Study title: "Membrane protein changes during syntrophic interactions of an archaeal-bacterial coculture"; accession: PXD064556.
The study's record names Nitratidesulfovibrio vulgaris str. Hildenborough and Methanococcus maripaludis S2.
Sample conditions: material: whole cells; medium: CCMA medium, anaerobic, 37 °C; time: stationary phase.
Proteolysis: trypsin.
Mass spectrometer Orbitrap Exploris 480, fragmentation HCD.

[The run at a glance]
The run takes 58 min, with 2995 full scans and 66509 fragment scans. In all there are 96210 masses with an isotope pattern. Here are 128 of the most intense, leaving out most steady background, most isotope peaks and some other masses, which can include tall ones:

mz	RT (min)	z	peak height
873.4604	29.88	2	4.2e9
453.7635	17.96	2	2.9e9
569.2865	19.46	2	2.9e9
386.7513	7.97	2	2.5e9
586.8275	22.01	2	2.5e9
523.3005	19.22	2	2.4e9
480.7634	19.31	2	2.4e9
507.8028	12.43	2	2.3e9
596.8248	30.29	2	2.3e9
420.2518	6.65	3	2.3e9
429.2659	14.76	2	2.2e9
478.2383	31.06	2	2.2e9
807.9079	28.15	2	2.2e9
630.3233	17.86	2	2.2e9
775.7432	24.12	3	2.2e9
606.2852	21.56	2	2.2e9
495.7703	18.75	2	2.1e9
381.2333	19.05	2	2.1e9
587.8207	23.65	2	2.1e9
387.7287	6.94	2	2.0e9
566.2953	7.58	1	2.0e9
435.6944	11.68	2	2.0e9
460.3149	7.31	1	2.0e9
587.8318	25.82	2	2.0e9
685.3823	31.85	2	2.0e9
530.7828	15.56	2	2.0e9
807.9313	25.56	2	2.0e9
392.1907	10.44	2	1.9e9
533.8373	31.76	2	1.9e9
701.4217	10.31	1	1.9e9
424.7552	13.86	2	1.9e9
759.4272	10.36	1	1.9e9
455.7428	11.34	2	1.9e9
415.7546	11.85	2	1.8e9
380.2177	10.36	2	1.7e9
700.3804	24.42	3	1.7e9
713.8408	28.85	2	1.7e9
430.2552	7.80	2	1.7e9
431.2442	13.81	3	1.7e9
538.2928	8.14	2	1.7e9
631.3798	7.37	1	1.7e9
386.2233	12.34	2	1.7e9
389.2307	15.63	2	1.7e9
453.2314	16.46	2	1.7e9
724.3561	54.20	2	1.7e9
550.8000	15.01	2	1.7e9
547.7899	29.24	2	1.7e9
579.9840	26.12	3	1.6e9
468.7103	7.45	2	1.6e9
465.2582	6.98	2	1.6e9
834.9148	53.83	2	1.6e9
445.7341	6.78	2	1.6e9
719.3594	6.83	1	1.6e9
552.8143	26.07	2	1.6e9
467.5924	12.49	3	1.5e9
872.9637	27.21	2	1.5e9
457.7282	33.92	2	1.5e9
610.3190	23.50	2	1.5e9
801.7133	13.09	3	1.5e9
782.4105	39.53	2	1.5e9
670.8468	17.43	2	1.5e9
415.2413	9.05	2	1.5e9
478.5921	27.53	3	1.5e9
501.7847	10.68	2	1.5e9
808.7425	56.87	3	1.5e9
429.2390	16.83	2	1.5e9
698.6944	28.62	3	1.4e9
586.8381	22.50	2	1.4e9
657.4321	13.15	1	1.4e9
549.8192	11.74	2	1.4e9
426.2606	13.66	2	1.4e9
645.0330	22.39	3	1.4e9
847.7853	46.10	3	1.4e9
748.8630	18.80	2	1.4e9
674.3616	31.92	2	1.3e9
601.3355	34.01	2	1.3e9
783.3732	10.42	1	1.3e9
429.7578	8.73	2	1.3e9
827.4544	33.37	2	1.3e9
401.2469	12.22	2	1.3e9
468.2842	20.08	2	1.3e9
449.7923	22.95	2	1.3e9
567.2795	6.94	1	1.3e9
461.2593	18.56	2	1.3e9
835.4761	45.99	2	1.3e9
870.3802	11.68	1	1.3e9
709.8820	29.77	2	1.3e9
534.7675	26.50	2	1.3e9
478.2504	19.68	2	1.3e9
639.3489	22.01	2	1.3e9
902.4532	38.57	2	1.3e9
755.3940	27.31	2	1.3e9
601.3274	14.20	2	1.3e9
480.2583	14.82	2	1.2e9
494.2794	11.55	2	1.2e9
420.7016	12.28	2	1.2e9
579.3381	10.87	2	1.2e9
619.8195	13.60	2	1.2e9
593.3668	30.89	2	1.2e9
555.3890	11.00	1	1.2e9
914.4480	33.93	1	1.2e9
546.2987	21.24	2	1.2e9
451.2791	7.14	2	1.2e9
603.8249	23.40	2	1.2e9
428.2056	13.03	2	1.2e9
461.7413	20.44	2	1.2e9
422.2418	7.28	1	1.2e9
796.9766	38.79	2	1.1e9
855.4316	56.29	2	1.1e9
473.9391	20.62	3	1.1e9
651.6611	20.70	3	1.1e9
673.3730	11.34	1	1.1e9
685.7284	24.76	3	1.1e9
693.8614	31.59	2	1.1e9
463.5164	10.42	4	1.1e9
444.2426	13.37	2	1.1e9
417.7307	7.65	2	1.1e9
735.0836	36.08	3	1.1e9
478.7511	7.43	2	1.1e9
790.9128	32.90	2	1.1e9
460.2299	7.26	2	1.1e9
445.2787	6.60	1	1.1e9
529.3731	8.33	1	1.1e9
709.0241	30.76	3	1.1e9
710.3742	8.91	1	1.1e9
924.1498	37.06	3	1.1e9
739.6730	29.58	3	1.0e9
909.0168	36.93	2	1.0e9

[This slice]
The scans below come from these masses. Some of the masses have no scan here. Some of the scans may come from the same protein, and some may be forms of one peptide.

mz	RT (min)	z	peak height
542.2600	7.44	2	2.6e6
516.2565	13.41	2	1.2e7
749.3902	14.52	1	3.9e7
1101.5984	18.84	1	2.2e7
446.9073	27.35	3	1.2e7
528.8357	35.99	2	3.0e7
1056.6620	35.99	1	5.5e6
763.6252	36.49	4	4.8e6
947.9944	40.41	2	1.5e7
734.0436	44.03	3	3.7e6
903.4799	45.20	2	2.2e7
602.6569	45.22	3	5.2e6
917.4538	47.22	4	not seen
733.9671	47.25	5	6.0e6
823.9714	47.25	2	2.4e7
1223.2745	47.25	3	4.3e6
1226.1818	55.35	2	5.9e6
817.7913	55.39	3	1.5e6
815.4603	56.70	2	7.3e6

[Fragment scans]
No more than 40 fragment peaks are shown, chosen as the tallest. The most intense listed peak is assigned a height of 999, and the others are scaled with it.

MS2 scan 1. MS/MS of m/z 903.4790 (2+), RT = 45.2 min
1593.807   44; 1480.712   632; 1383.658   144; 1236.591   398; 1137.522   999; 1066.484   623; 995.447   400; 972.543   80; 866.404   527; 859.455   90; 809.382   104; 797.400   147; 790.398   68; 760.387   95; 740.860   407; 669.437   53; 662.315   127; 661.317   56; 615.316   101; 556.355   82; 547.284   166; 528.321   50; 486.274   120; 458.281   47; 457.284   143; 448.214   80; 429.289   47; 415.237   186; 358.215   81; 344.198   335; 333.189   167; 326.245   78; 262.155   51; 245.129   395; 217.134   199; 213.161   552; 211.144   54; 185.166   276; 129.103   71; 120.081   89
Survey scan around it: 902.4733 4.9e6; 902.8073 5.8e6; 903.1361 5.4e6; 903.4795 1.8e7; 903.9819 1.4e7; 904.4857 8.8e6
Peak labels:
262.155 y2 +SR
333.189 y3 +A
448.214 y4 +D
547.284 y5 +V
662.315 y6 +D
809.382 y7 +F
866.404 y8 +G
995.447 y9 +E
1066.484 y10 +A
1137.522 y11 +A
1236.591 y12 +V
1383.658 y13 +F
1480.712 y14 +P
740.860 y14^2
1593.807 y15 +L
797.400 y15^2
213.161 b2 +LV
326.245 b3 +L
669.437 b6 +PFV
185.166 a2
211.144 internal-LP
217.134 internal-PF-28
245.129 internal-PF
344.198 internal-PFV
358.215 internal-LPF
415.237 internal-PFVA
457.284 internal-VLPF
486.274 internal-PFVAA
615.316 internal-PFVAAE
120.081 imm(F)
Best hit: LVLPFVAAEGFDVDASR [very strong, 99%]
Source protein: Glutamate--tRNA ligase (gltX, Q728Q1, Nitratidesulfovibrio vulgaris)
Probably mixed in: DFIKNMITGASQADAAVLVVNVDDAK, charge 3, m/z 902.47; its peaks: y6 661.317, y7 760.387, y8 859.455, y9 972.543

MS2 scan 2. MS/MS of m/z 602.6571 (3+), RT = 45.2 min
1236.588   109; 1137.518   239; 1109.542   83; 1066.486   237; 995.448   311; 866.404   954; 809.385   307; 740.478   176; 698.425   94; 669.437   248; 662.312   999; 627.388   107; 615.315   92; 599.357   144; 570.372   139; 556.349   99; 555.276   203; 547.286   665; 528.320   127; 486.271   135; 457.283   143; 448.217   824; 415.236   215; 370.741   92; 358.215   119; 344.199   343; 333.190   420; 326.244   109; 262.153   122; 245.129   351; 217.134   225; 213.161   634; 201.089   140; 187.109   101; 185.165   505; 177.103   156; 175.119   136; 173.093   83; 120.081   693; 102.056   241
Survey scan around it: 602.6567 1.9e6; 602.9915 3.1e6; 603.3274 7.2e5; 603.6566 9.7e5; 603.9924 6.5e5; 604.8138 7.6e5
The same neutral mass as scan 1, at another charge and at about the same time. The peaks in common include that scan's y5, y6, y7, y8, y9, y10, y11 and y12.
Peak labels:
175.119 y1 +R
262.153 y2 +S
333.190 y3 +A
448.217 y4 +D
547.286 y5 +V
662.312 y6 +D
809.385 y7 +F
866.404 y8 +G
995.448 y9 +E
1066.486 y10 +A
1137.518 y11 +A
1236.588 y12 +V
213.161 b2 +LV
326.244 b3 +L
570.372 b5 +PF
669.437 b6 +V
740.478 b7 +A
185.165 a2
173.093 internal-AE-28
201.089 internal-AE
217.134 internal-PF-28
245.129 internal-PF
344.199 internal-PFV
358.215 internal-LPF
415.236 internal-PFVA
457.283 internal-VLPF
486.271 internal-PFVAA
615.315 internal-PFVAAE
102.056 imm(E)
120.081 imm(F)
Best hit: LVLPFVAAEGFDVDASR [very strong, 99%]
Source protein: Glutamate--tRNA ligase (gltX, Q728Q1, Nitratidesulfovibrio vulgaris)

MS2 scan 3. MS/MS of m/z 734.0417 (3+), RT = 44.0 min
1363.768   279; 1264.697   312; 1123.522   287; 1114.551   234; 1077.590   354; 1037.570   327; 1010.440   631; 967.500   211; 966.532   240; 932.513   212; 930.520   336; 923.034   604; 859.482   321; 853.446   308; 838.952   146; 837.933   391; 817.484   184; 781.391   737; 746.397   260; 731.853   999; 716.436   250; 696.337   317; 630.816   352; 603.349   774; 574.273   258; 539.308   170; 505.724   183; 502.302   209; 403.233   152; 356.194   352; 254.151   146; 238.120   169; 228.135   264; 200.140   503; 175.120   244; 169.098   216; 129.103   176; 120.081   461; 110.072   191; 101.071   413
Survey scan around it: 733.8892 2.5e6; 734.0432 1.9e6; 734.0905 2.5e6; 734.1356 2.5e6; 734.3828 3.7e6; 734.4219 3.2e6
Peak labels:
746.397 y6
859.482 y7 +L
930.520 y8 +A
1077.590 y9 +F
1010.440 b9
505.724 b9^2
1123.522 b10 +I
129.103 y1-18
101.071 imm(Q)
110.072 imm(H)
120.081 imm(F)
Best hit: LGWSHGDQEIFALEELVEK [strong, 90%]
Source protein: Glutamate--tRNA ligase (gltX, Q728Q1, Nitratidesulfovibrio vulgaris)
Probably mixed in: NLQPALTVVNLALWQHVAGR, charge 3, m/z 734.09; its peaks: y1 175.120, b2 228.135, b3 356.194, y5 539.308, y7 853.446, y8 966.532, y9 1037.570, y11 1264.697, y12 1363.768

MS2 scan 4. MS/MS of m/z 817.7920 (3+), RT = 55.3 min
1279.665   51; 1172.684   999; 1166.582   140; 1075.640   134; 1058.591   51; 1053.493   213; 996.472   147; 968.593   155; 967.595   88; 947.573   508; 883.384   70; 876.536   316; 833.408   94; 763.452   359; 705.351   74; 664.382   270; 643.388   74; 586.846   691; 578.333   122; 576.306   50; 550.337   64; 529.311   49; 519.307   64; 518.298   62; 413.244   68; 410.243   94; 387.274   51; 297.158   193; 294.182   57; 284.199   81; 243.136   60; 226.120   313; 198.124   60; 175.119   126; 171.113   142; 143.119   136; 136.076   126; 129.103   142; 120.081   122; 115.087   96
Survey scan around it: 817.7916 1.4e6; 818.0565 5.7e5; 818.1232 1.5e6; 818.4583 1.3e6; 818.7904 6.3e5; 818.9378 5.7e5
Peak labels:
175.119 y1 +R
387.274 y3 +LV
550.337 y4 +Y
664.382 y5 +N
763.452 y6 +V
876.536 y7 +L
947.573 y8 +A
1075.640 y9 +Q
1172.684 y10 +P
586.846 y10^2
643.388 y11^2 +L
171.113 b2 +AV
284.199 b3 +I
413.244 b4 +E
576.306 b5 +Y
705.351 b6 +E
833.408 b7 +Q
996.472 b8 +Y
1053.493 b9 +G
1166.582 b10 +L
1279.665 b11 +L
578.333 y10-17^2
143.119 a2
198.124 internal-PQ-28
226.120 internal-PQ
243.136 internal-IE
297.158 internal-PQA
410.243 internal-LPQA
136.076 imm(Y)
Best hit: AVIEYEQYGLLPQALVNYLVR [strong, 90%]
Source protein: Glutamate--tRNA ligase (gltX, Q728Q1, Nitratidesulfovibrio vulgaris)

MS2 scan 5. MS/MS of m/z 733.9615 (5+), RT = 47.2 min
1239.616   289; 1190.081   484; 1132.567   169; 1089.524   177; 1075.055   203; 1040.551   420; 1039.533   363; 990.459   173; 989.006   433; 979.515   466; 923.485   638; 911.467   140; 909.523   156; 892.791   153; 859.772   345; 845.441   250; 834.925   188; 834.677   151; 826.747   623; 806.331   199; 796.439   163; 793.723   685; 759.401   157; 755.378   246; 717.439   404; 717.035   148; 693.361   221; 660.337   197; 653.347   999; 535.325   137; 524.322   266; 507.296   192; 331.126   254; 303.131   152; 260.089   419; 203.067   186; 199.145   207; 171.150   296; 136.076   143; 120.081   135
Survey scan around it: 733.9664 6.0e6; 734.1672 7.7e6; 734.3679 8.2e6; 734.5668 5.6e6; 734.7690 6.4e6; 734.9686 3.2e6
Peak labels:
796.439 y7
911.467 y8 +D
1239.616 y11 +RGD
845.441 y15^2
923.485 y17^2 +GV
989.006 y18^2 +M
1039.533 y19^2 +T
693.361 y19^3
1075.055 y20^2 +A
717.035 y20^3
1132.567 y21^2 +D
755.378 y21^3
1190.081 y22^2 +D
793.723 y22^3
826.747 y23^3 +V
859.772 y24^3 +V
892.791 y25^3 +V
203.067 b2 +SD
260.089 b3 +G
331.126 b4 +A
806.331 b8
990.459 b10 +LA
1089.524 b11 +V
303.131 a4
171.150 internal-VV-28
199.145 internal-VV
660.337 internal-PTYNLA
136.076 imm(Y)
Best hit: SDGAPTYNLAVVVDDATMGVTHVLRGDDHLSNTPK [strong, 90%]
Source protein: Glutamate--tRNA ligase (gltX, Q728Q1, Nitratidesulfovibrio vulgaris)

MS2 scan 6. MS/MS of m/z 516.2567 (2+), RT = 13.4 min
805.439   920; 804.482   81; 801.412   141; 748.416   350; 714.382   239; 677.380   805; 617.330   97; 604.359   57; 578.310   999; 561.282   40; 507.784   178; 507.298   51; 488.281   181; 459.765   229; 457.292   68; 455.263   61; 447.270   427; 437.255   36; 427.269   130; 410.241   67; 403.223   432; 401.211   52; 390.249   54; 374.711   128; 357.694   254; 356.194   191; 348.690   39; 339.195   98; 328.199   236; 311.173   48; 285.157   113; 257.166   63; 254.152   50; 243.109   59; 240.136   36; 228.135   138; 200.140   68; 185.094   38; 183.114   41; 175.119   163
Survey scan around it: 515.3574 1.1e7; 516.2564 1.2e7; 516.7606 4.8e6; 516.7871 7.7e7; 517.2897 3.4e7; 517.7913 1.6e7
Peak labels:
175.119 y1 +R
488.281 y4 +ELA
617.330 y5 +E
714.382 y6 +P
357.694 y6^2
801.412 y7 +S
401.211 y7^2
348.690 y6-18^2
Best hit: ETSPEELAR [very strong, 99%]
Source protein: Glutamate--tRNA ligase (gltX, Q728Q1, Nitratidesulfovibrio vulgaris)
Probably mixed in: GGLGAVMGSKR, charge 2, m/z 516.79; its peaks: b3 228.135, b4 285.157, b5 356.194, y3 390.249, y4 447.270, b6 455.263, y5 578.310, y6 677.380, y7 748.416, y8 805.439

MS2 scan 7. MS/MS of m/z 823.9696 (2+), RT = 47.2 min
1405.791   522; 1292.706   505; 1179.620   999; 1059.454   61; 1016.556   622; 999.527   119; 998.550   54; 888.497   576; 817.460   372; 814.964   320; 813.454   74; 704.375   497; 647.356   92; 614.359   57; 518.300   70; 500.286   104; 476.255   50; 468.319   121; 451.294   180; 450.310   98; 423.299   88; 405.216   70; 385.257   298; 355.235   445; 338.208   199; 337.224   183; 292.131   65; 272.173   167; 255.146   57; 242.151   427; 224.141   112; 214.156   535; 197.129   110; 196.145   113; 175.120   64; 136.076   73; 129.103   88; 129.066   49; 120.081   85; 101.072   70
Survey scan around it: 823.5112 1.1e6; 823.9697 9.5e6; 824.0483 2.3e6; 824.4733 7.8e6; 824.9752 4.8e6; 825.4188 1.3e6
Peak labels:
175.120 y1 +R
272.173 y2 +P
385.257 y3 +L
500.286 y4 +D
647.356 y5 +F
704.375 y6 +G
817.460 y7 +L
888.497 y8 +A
1016.556 y9 +Q
1179.620 y10 +Y
1292.706 y11 +L
1405.791 y12 +L
242.151 b2 +QI
355.235 b3 +L
468.319 b4 +L
255.146 y2-17
998.550 y9-18
999.527 y9-17
224.141 b2-18
337.224 b3-18
338.208 b3-17
450.310 b4-18
451.294 b4-17
614.359 b5-17
813.454 b7-17
101.072 a1
214.156 a2
814.964 prec-18^2
292.131 internal-YQ
405.216 internal-LYQ
476.255 internal-LYQA
518.300 internal-LLYQ
120.081 imm(F)
136.076 imm(Y)
Best hit: QILLYQALGFDLPR [very strong, 99%]
Source protein: Glutamate--tRNA ligase (gltX, Q728Q1, Nitratidesulfovibrio vulgaris)

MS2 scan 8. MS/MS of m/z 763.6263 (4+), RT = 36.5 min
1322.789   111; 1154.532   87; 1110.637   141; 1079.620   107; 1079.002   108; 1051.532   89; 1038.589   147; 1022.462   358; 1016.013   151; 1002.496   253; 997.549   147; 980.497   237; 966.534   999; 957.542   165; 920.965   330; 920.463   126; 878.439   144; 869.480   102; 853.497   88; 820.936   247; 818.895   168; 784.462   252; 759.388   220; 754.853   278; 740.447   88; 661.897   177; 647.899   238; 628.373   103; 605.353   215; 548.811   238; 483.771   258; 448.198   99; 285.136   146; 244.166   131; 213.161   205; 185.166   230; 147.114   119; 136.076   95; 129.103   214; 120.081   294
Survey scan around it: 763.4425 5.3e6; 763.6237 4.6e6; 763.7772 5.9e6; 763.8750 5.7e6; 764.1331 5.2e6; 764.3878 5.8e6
Peak labels:
759.388 y6
820.936 y13^2
878.439 y14^2 +D
980.497 y16^2 +GF
1016.013 y17^2 +A
1051.532 y18^2 +A
120.081 imm(F)
136.076 imm(Y)
Best hit: FGTENLNSSAAGFDPDKLEWLNGHYLR [weak, 60%]
Source protein: Glutamate--tRNA ligase (gltX, Q728Q1, Nitratidesulfovibrio vulgaris), if the peptide is right
Probably mixed in: VLIQRENKDLLPEYLGFLK, charge 3, m/z 763.45; its peaks: y1 147.114, b2 213.161, b7 853.497, y7 869.480, y8 966.534, y9 1079.620, b11 1322.789

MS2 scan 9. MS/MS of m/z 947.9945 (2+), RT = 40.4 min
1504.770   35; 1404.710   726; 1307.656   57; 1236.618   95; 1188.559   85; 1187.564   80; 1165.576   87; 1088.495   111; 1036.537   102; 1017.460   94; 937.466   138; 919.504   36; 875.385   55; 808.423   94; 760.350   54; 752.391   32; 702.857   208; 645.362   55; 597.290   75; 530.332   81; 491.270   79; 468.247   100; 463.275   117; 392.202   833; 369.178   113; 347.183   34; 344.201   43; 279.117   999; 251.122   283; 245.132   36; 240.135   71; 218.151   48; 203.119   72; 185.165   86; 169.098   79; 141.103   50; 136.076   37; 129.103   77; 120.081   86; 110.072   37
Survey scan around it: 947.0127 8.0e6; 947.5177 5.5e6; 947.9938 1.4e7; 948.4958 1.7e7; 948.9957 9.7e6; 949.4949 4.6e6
Peak labels:
218.151 y2 +AK
530.332 y6
645.362 y7 +D
808.423 y8 +Y
937.466 y9 +E
1036.537 y10 +V
1165.576 y11 +E
1236.618 y12 +A
1307.656 y13 +A
1404.710 y14 +P
702.857 y14^2
752.391 y15^2 +V
279.117 b2 +FM
392.202 b3 +L
491.270 b4 +V
129.103 y1-18
251.122 a2
463.275 a4
141.103 internal-PA-28
169.098 internal-PA
240.135 internal-PAA
245.132 internal-ML
344.201 internal-MLV
369.178 internal-PAAE
468.247 internal-PAAEV
597.290 internal-PAAEVE
120.081 imm(F)
136.076 imm(Y)
Best hit: FMLVPAAEVEYDAAAVAK [very strong, 99%]
Source protein: Glutamate--tRNA ligase (gltX, Q728Q1, Nitratidesulfovibrio vulgaris)

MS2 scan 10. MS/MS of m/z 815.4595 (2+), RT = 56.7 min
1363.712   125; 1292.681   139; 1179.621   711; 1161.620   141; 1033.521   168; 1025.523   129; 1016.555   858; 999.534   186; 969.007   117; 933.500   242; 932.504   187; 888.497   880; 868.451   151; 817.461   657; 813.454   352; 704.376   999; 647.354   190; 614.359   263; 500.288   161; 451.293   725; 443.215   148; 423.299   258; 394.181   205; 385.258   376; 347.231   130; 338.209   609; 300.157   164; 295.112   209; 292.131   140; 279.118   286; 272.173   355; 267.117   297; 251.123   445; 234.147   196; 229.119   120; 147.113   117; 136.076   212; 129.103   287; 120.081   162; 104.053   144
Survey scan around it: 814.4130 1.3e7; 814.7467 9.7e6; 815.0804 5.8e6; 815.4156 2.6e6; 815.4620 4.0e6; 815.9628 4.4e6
Against scan 7, the neutral mass is about 17.02 Da lighter. Shared peaks include that scan's y3, y4, y5, y6, y7, y8, y9 and y10. Moved by the same mass: scan 7's b3 to 338.209, b4 to 451.293.
Peak labels:
272.173 y2 +PR
385.258 y3 +L
500.288 y4 +D
647.354 y5 +F
704.376 y6 +G
817.461 y7 +L
888.497 y8 +A
1016.555 y9 +Q
1179.621 y10 +Y
338.209 b3 +[-17.0265]-QIL
451.293 b4 +L
614.359 b5 +Y
813.454 b7 +QA
999.534 y9-17
1161.620 y10-18
423.299 a4
229.119 internal-DL
292.131 internal-YQ
120.081 imm(F)
136.076 imm(Y)
Best hit: [-17.0265]-QILLYQALGFDLPR [very strong, 99%]
Source protein: Glutamate--tRNA ligase (gltX, Q728Q1, Nitratidesulfovibrio vulgaris)

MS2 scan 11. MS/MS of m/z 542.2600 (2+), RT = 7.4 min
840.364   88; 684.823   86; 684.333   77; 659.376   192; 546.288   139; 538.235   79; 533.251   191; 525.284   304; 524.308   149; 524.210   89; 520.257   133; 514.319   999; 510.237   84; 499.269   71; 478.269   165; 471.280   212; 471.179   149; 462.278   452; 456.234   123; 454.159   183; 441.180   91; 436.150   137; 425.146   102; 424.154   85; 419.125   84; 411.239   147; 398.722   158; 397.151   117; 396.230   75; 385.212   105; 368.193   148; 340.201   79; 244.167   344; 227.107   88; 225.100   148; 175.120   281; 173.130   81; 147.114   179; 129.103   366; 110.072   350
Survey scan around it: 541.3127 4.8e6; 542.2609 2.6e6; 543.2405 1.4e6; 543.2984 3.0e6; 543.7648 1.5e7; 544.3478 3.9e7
Peak labels:
147.114 y1 +K
244.167 y2 +P
546.288 y5 +SNT
659.376 y6 +L
398.722 y7^2 +H
456.234 y8^2 +D
425.146 b4
538.235 b5 +L
840.364 b8 +SNT
129.103 y1-18
397.151 a4
510.237 a5
533.251 prec-18^2
110.072 imm(H)
Best hit: GDDHLSNTPK [very strong, 99%]
Source protein: Glutamate--tRNA ligase (gltX, Q728Q1, Nitratidesulfovibrio vulgaris)

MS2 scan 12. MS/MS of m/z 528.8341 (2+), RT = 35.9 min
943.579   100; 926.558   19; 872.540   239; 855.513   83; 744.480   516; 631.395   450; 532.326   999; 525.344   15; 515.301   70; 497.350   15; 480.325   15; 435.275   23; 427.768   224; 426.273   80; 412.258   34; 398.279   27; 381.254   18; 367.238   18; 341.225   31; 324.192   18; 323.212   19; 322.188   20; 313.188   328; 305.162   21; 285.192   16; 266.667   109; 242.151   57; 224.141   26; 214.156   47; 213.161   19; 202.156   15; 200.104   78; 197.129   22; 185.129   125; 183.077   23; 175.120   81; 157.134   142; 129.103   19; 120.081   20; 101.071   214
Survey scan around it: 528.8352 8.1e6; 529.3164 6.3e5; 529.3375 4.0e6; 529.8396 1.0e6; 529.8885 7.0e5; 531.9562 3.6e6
Peak labels:
175.120 y1 +R
322.188 y2 +F
435.275 y3 +L
532.326 y4 +P
266.667 y4^2
631.395 y5 +V
744.480 y6 +L
872.540 y7 +Q
943.579 y8 +A
185.129 b2 +LA
313.188 b3 +Q
426.273 b4 +L
525.344 b5 +V
305.162 y2-17
515.301 y4-17
855.513 y7-17
926.558 y8-17
157.134 a2
285.192 a3
398.279 a4
497.350 a5
197.129 internal-VP
200.104 internal-AQ
213.161 internal-LV
214.156 internal-QL-28
242.151 internal-QL
412.258 internal-AQLV
101.071 imm(Q)
120.081 imm(F)
Best hit: LAQLVPLFR [very strong, 99%]
Source protein: Glutamate--tRNA ligase (gltX, Q728Q1, Nitratidesulfovibrio vulgaris)

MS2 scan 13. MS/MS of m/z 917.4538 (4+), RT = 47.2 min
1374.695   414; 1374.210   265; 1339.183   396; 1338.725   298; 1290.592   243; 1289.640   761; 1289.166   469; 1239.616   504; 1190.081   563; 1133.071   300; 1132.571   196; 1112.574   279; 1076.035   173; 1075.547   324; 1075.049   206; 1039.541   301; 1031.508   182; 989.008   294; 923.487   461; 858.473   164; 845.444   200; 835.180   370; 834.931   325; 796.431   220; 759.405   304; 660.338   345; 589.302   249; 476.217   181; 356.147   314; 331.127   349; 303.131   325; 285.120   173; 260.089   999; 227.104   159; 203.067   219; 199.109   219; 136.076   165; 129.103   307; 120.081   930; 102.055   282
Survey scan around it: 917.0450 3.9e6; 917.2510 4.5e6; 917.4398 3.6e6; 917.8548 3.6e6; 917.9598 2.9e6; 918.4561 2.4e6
Against scan 5, the neutral mass is about 1.01 Da heavier. The peaks in common include scan 5's y11, y15^2, y17^2, y18^2, y19^2, y20^2, y21^2 and y22^2.
Peak labels:
796.431 y7
1239.616 y11
845.444 y15^2
923.487 y17^2 +GV
989.008 y18^2 +M
1039.541 y19^2 +T
1075.049 y20^2 +A
1132.571 y21^2 +D
1190.081 y22^2 +D
1374.210 y26^2
203.067 b2 +SD
260.089 b3 +G
331.127 b4 +A
129.103 y1-18
303.131 a4
136.076 imm(Y)
1075.547 y20^2 M+1
1133.071 y21^2 M+1
Best hit: SDGAPTYN[+0.9840]LAVVVDDATMGVTHVLRGDDHLSNTPK [weak, 55%] / SDGAPTYNLAVVVDDATMGVTHVLRGDDHLSNTPK via the M+1 peak [very weak, 35%]
Source protein: Glutamate--tRNA ligase (gltX, Q728Q1, Nitratidesulfovibrio vulgaris)

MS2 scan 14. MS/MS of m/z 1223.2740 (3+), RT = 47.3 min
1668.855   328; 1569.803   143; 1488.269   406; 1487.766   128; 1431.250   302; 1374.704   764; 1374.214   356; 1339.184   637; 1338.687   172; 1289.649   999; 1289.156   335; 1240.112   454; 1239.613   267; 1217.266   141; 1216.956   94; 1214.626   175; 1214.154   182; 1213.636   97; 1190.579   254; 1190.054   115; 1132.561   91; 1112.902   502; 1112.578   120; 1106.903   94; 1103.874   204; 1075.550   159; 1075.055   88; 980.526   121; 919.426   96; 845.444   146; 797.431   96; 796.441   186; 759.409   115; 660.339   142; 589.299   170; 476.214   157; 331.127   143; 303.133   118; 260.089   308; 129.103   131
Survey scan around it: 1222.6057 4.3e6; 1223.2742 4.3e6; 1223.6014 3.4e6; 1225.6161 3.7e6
Peak labels:
797.431 y7
1075.550 y20^2
1190.579 y22^2 +DD
1240.112 y23^2 +V
1289.649 y24^2 +V
1339.184 y25^2 +V
1374.704 y26^2 +A
1431.250 y27^2 +L
1488.269 y28^2 +N
1569.803 y29^2 +Y
1668.855 y31^2 +PT
260.089 b3 +SDG
331.127 b4 +A
919.426 b9
129.103 y1-18
303.133 a4
1217.266 prec-17^3
Best hit: SDGAPTYNLAVVVDDATMGVTHVLRGDDHLSN[+0.9840]TPK via the M+1 peak [moderate, 70%] / SDGAPTYNLAVVVDDATMGVTHVLRGDDHLSNTPK via the M+2 peak [very weak, 15%]
Source protein: Glutamate--tRNA ligase (gltX, Q728Q1, Nitratidesulfovibrio vulgaris)

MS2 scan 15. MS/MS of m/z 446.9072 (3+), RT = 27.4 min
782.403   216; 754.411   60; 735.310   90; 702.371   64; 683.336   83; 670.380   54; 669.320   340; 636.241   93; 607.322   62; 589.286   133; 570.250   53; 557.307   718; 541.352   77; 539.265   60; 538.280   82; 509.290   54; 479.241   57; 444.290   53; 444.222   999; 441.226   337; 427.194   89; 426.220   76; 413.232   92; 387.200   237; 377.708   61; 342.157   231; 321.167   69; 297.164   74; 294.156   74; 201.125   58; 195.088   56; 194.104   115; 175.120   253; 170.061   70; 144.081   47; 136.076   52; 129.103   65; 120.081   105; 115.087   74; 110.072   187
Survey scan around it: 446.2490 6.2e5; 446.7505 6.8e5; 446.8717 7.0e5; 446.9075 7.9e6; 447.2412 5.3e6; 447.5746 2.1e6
Peak labels:
175.120 y1 +R
387.200 y3 +PD
194.104 y3^2
444.222 y4 +G
557.307 y5 +L
342.157 b3 +FGH
441.226 b4 +V
538.280 b5 +P
669.320 b6 +M
782.403 b7 +I
427.194 y4-17
413.232 a4
754.411 a7
195.088 internal-GH
294.156 internal-GHV
110.072 imm(H)
120.081 imm(F)
Best hit: FGHVPMILGPDR [very strong, 99%]
Source protein: Glutamate--tRNA ligase (gltX, Q728Q1, Nitratidesulfovibrio vulgaris)

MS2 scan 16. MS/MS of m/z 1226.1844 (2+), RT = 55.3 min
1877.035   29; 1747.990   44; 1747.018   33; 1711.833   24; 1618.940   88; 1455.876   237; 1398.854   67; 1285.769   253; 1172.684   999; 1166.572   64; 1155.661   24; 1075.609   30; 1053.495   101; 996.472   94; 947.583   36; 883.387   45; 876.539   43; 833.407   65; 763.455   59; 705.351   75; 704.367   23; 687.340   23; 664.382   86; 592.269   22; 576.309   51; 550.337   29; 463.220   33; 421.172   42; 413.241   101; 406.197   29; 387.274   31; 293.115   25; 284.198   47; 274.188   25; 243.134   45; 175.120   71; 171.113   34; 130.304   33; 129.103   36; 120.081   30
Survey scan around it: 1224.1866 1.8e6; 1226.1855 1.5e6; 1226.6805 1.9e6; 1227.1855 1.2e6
Same neutral mass as scan 4, at another charge and at about the same time. Shared peaks include that scan's b10, y1, y3, y4, y5, y6, y7 and y10.
Peak labels:
175.120 y1 +R
274.188 y2 +V
387.274 y3 +L
550.337 y4 +Y
664.382 y5 +N
763.455 y6 +V
876.539 y7 +L
1172.684 y10 +PQA
1285.769 y11 +L
1398.854 y12 +L
1455.876 y13 +G
1618.940 y14 +Y
171.113 b2 +AV
284.198 b3 +I
413.241 b4 +E
576.309 b5 +Y
705.351 b6 +E
833.407 b7 +Q
996.472 b8 +Y
1053.495 b9 +G
1166.572 b10 +L
1155.661 y10-17
687.340 b6-18
243.134 internal-IE
293.115 internal-EY
406.197 internal-IEY
421.172 internal-YEQ
Best hit: AVIEYEQYGLLPQALVNYLVR [strong, 90%]
Source protein: Glutamate--tRNA ligase (gltX, Q728Q1, Nitratidesulfovibrio vulgaris)

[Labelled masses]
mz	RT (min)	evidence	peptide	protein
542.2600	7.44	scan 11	GDDHLSNTPK	gltX
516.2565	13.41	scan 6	ETSPEELAR	gltX
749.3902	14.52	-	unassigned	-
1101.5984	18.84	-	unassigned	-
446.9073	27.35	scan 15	FGHVPMILGPDR	gltX
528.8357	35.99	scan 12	LAQLVPLFR	gltX
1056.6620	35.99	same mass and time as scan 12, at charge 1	LAQLVPLFR	gltX
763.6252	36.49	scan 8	FGTENLNSSAAGFDPDKLEWLNGHYLR (uncertain)	gltX, if the peptide is right
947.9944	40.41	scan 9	FMLVPAAEVEYDAAAVAK	gltX
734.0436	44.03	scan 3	LGWSHGDQEIFALEELVEK	gltX
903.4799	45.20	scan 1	LVLPFVAAEGFDVDASR	gltX
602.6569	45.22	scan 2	LVLPFVAAEGFDVDASR	gltX
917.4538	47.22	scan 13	SDGAPTYN[+0.9840]LAVVVDDATMGVTHVLRGDDHLSNTPK (uncertain)	gltX
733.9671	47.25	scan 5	SDGAPTYNLAVVVDDATMGVTHVLRGDDHLSNTPK	gltX
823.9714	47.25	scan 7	QILLYQALGFDLPR	gltX
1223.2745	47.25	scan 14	SDGAPTYNLAVVVDDATMGVTHVLRGDDHLSN[+0.9840]TPK via the M+1 peak (uncertain)	gltX
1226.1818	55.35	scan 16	AVIEYEQYGLLPQALVNYLVR	gltX
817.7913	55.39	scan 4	AVIEYEQYGLLPQALVNYLVR	gltX
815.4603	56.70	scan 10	[-17.0265]-QILLYQALGFDLPR	gltX

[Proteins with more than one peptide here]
- Scans 1, 2, 3, 4, 5, 6, 7, 9, 10, 11, 12, 13, 14, 15 and 16: 10 peptides of Glutamate--tRNA ligase (gltX, Q728Q1, Nitratidesulfovibrio vulgaris). These scans cover residues 174-234, 245-284, 312-346 and 361-378 of its 463 residues. Scan 8 may belong here too.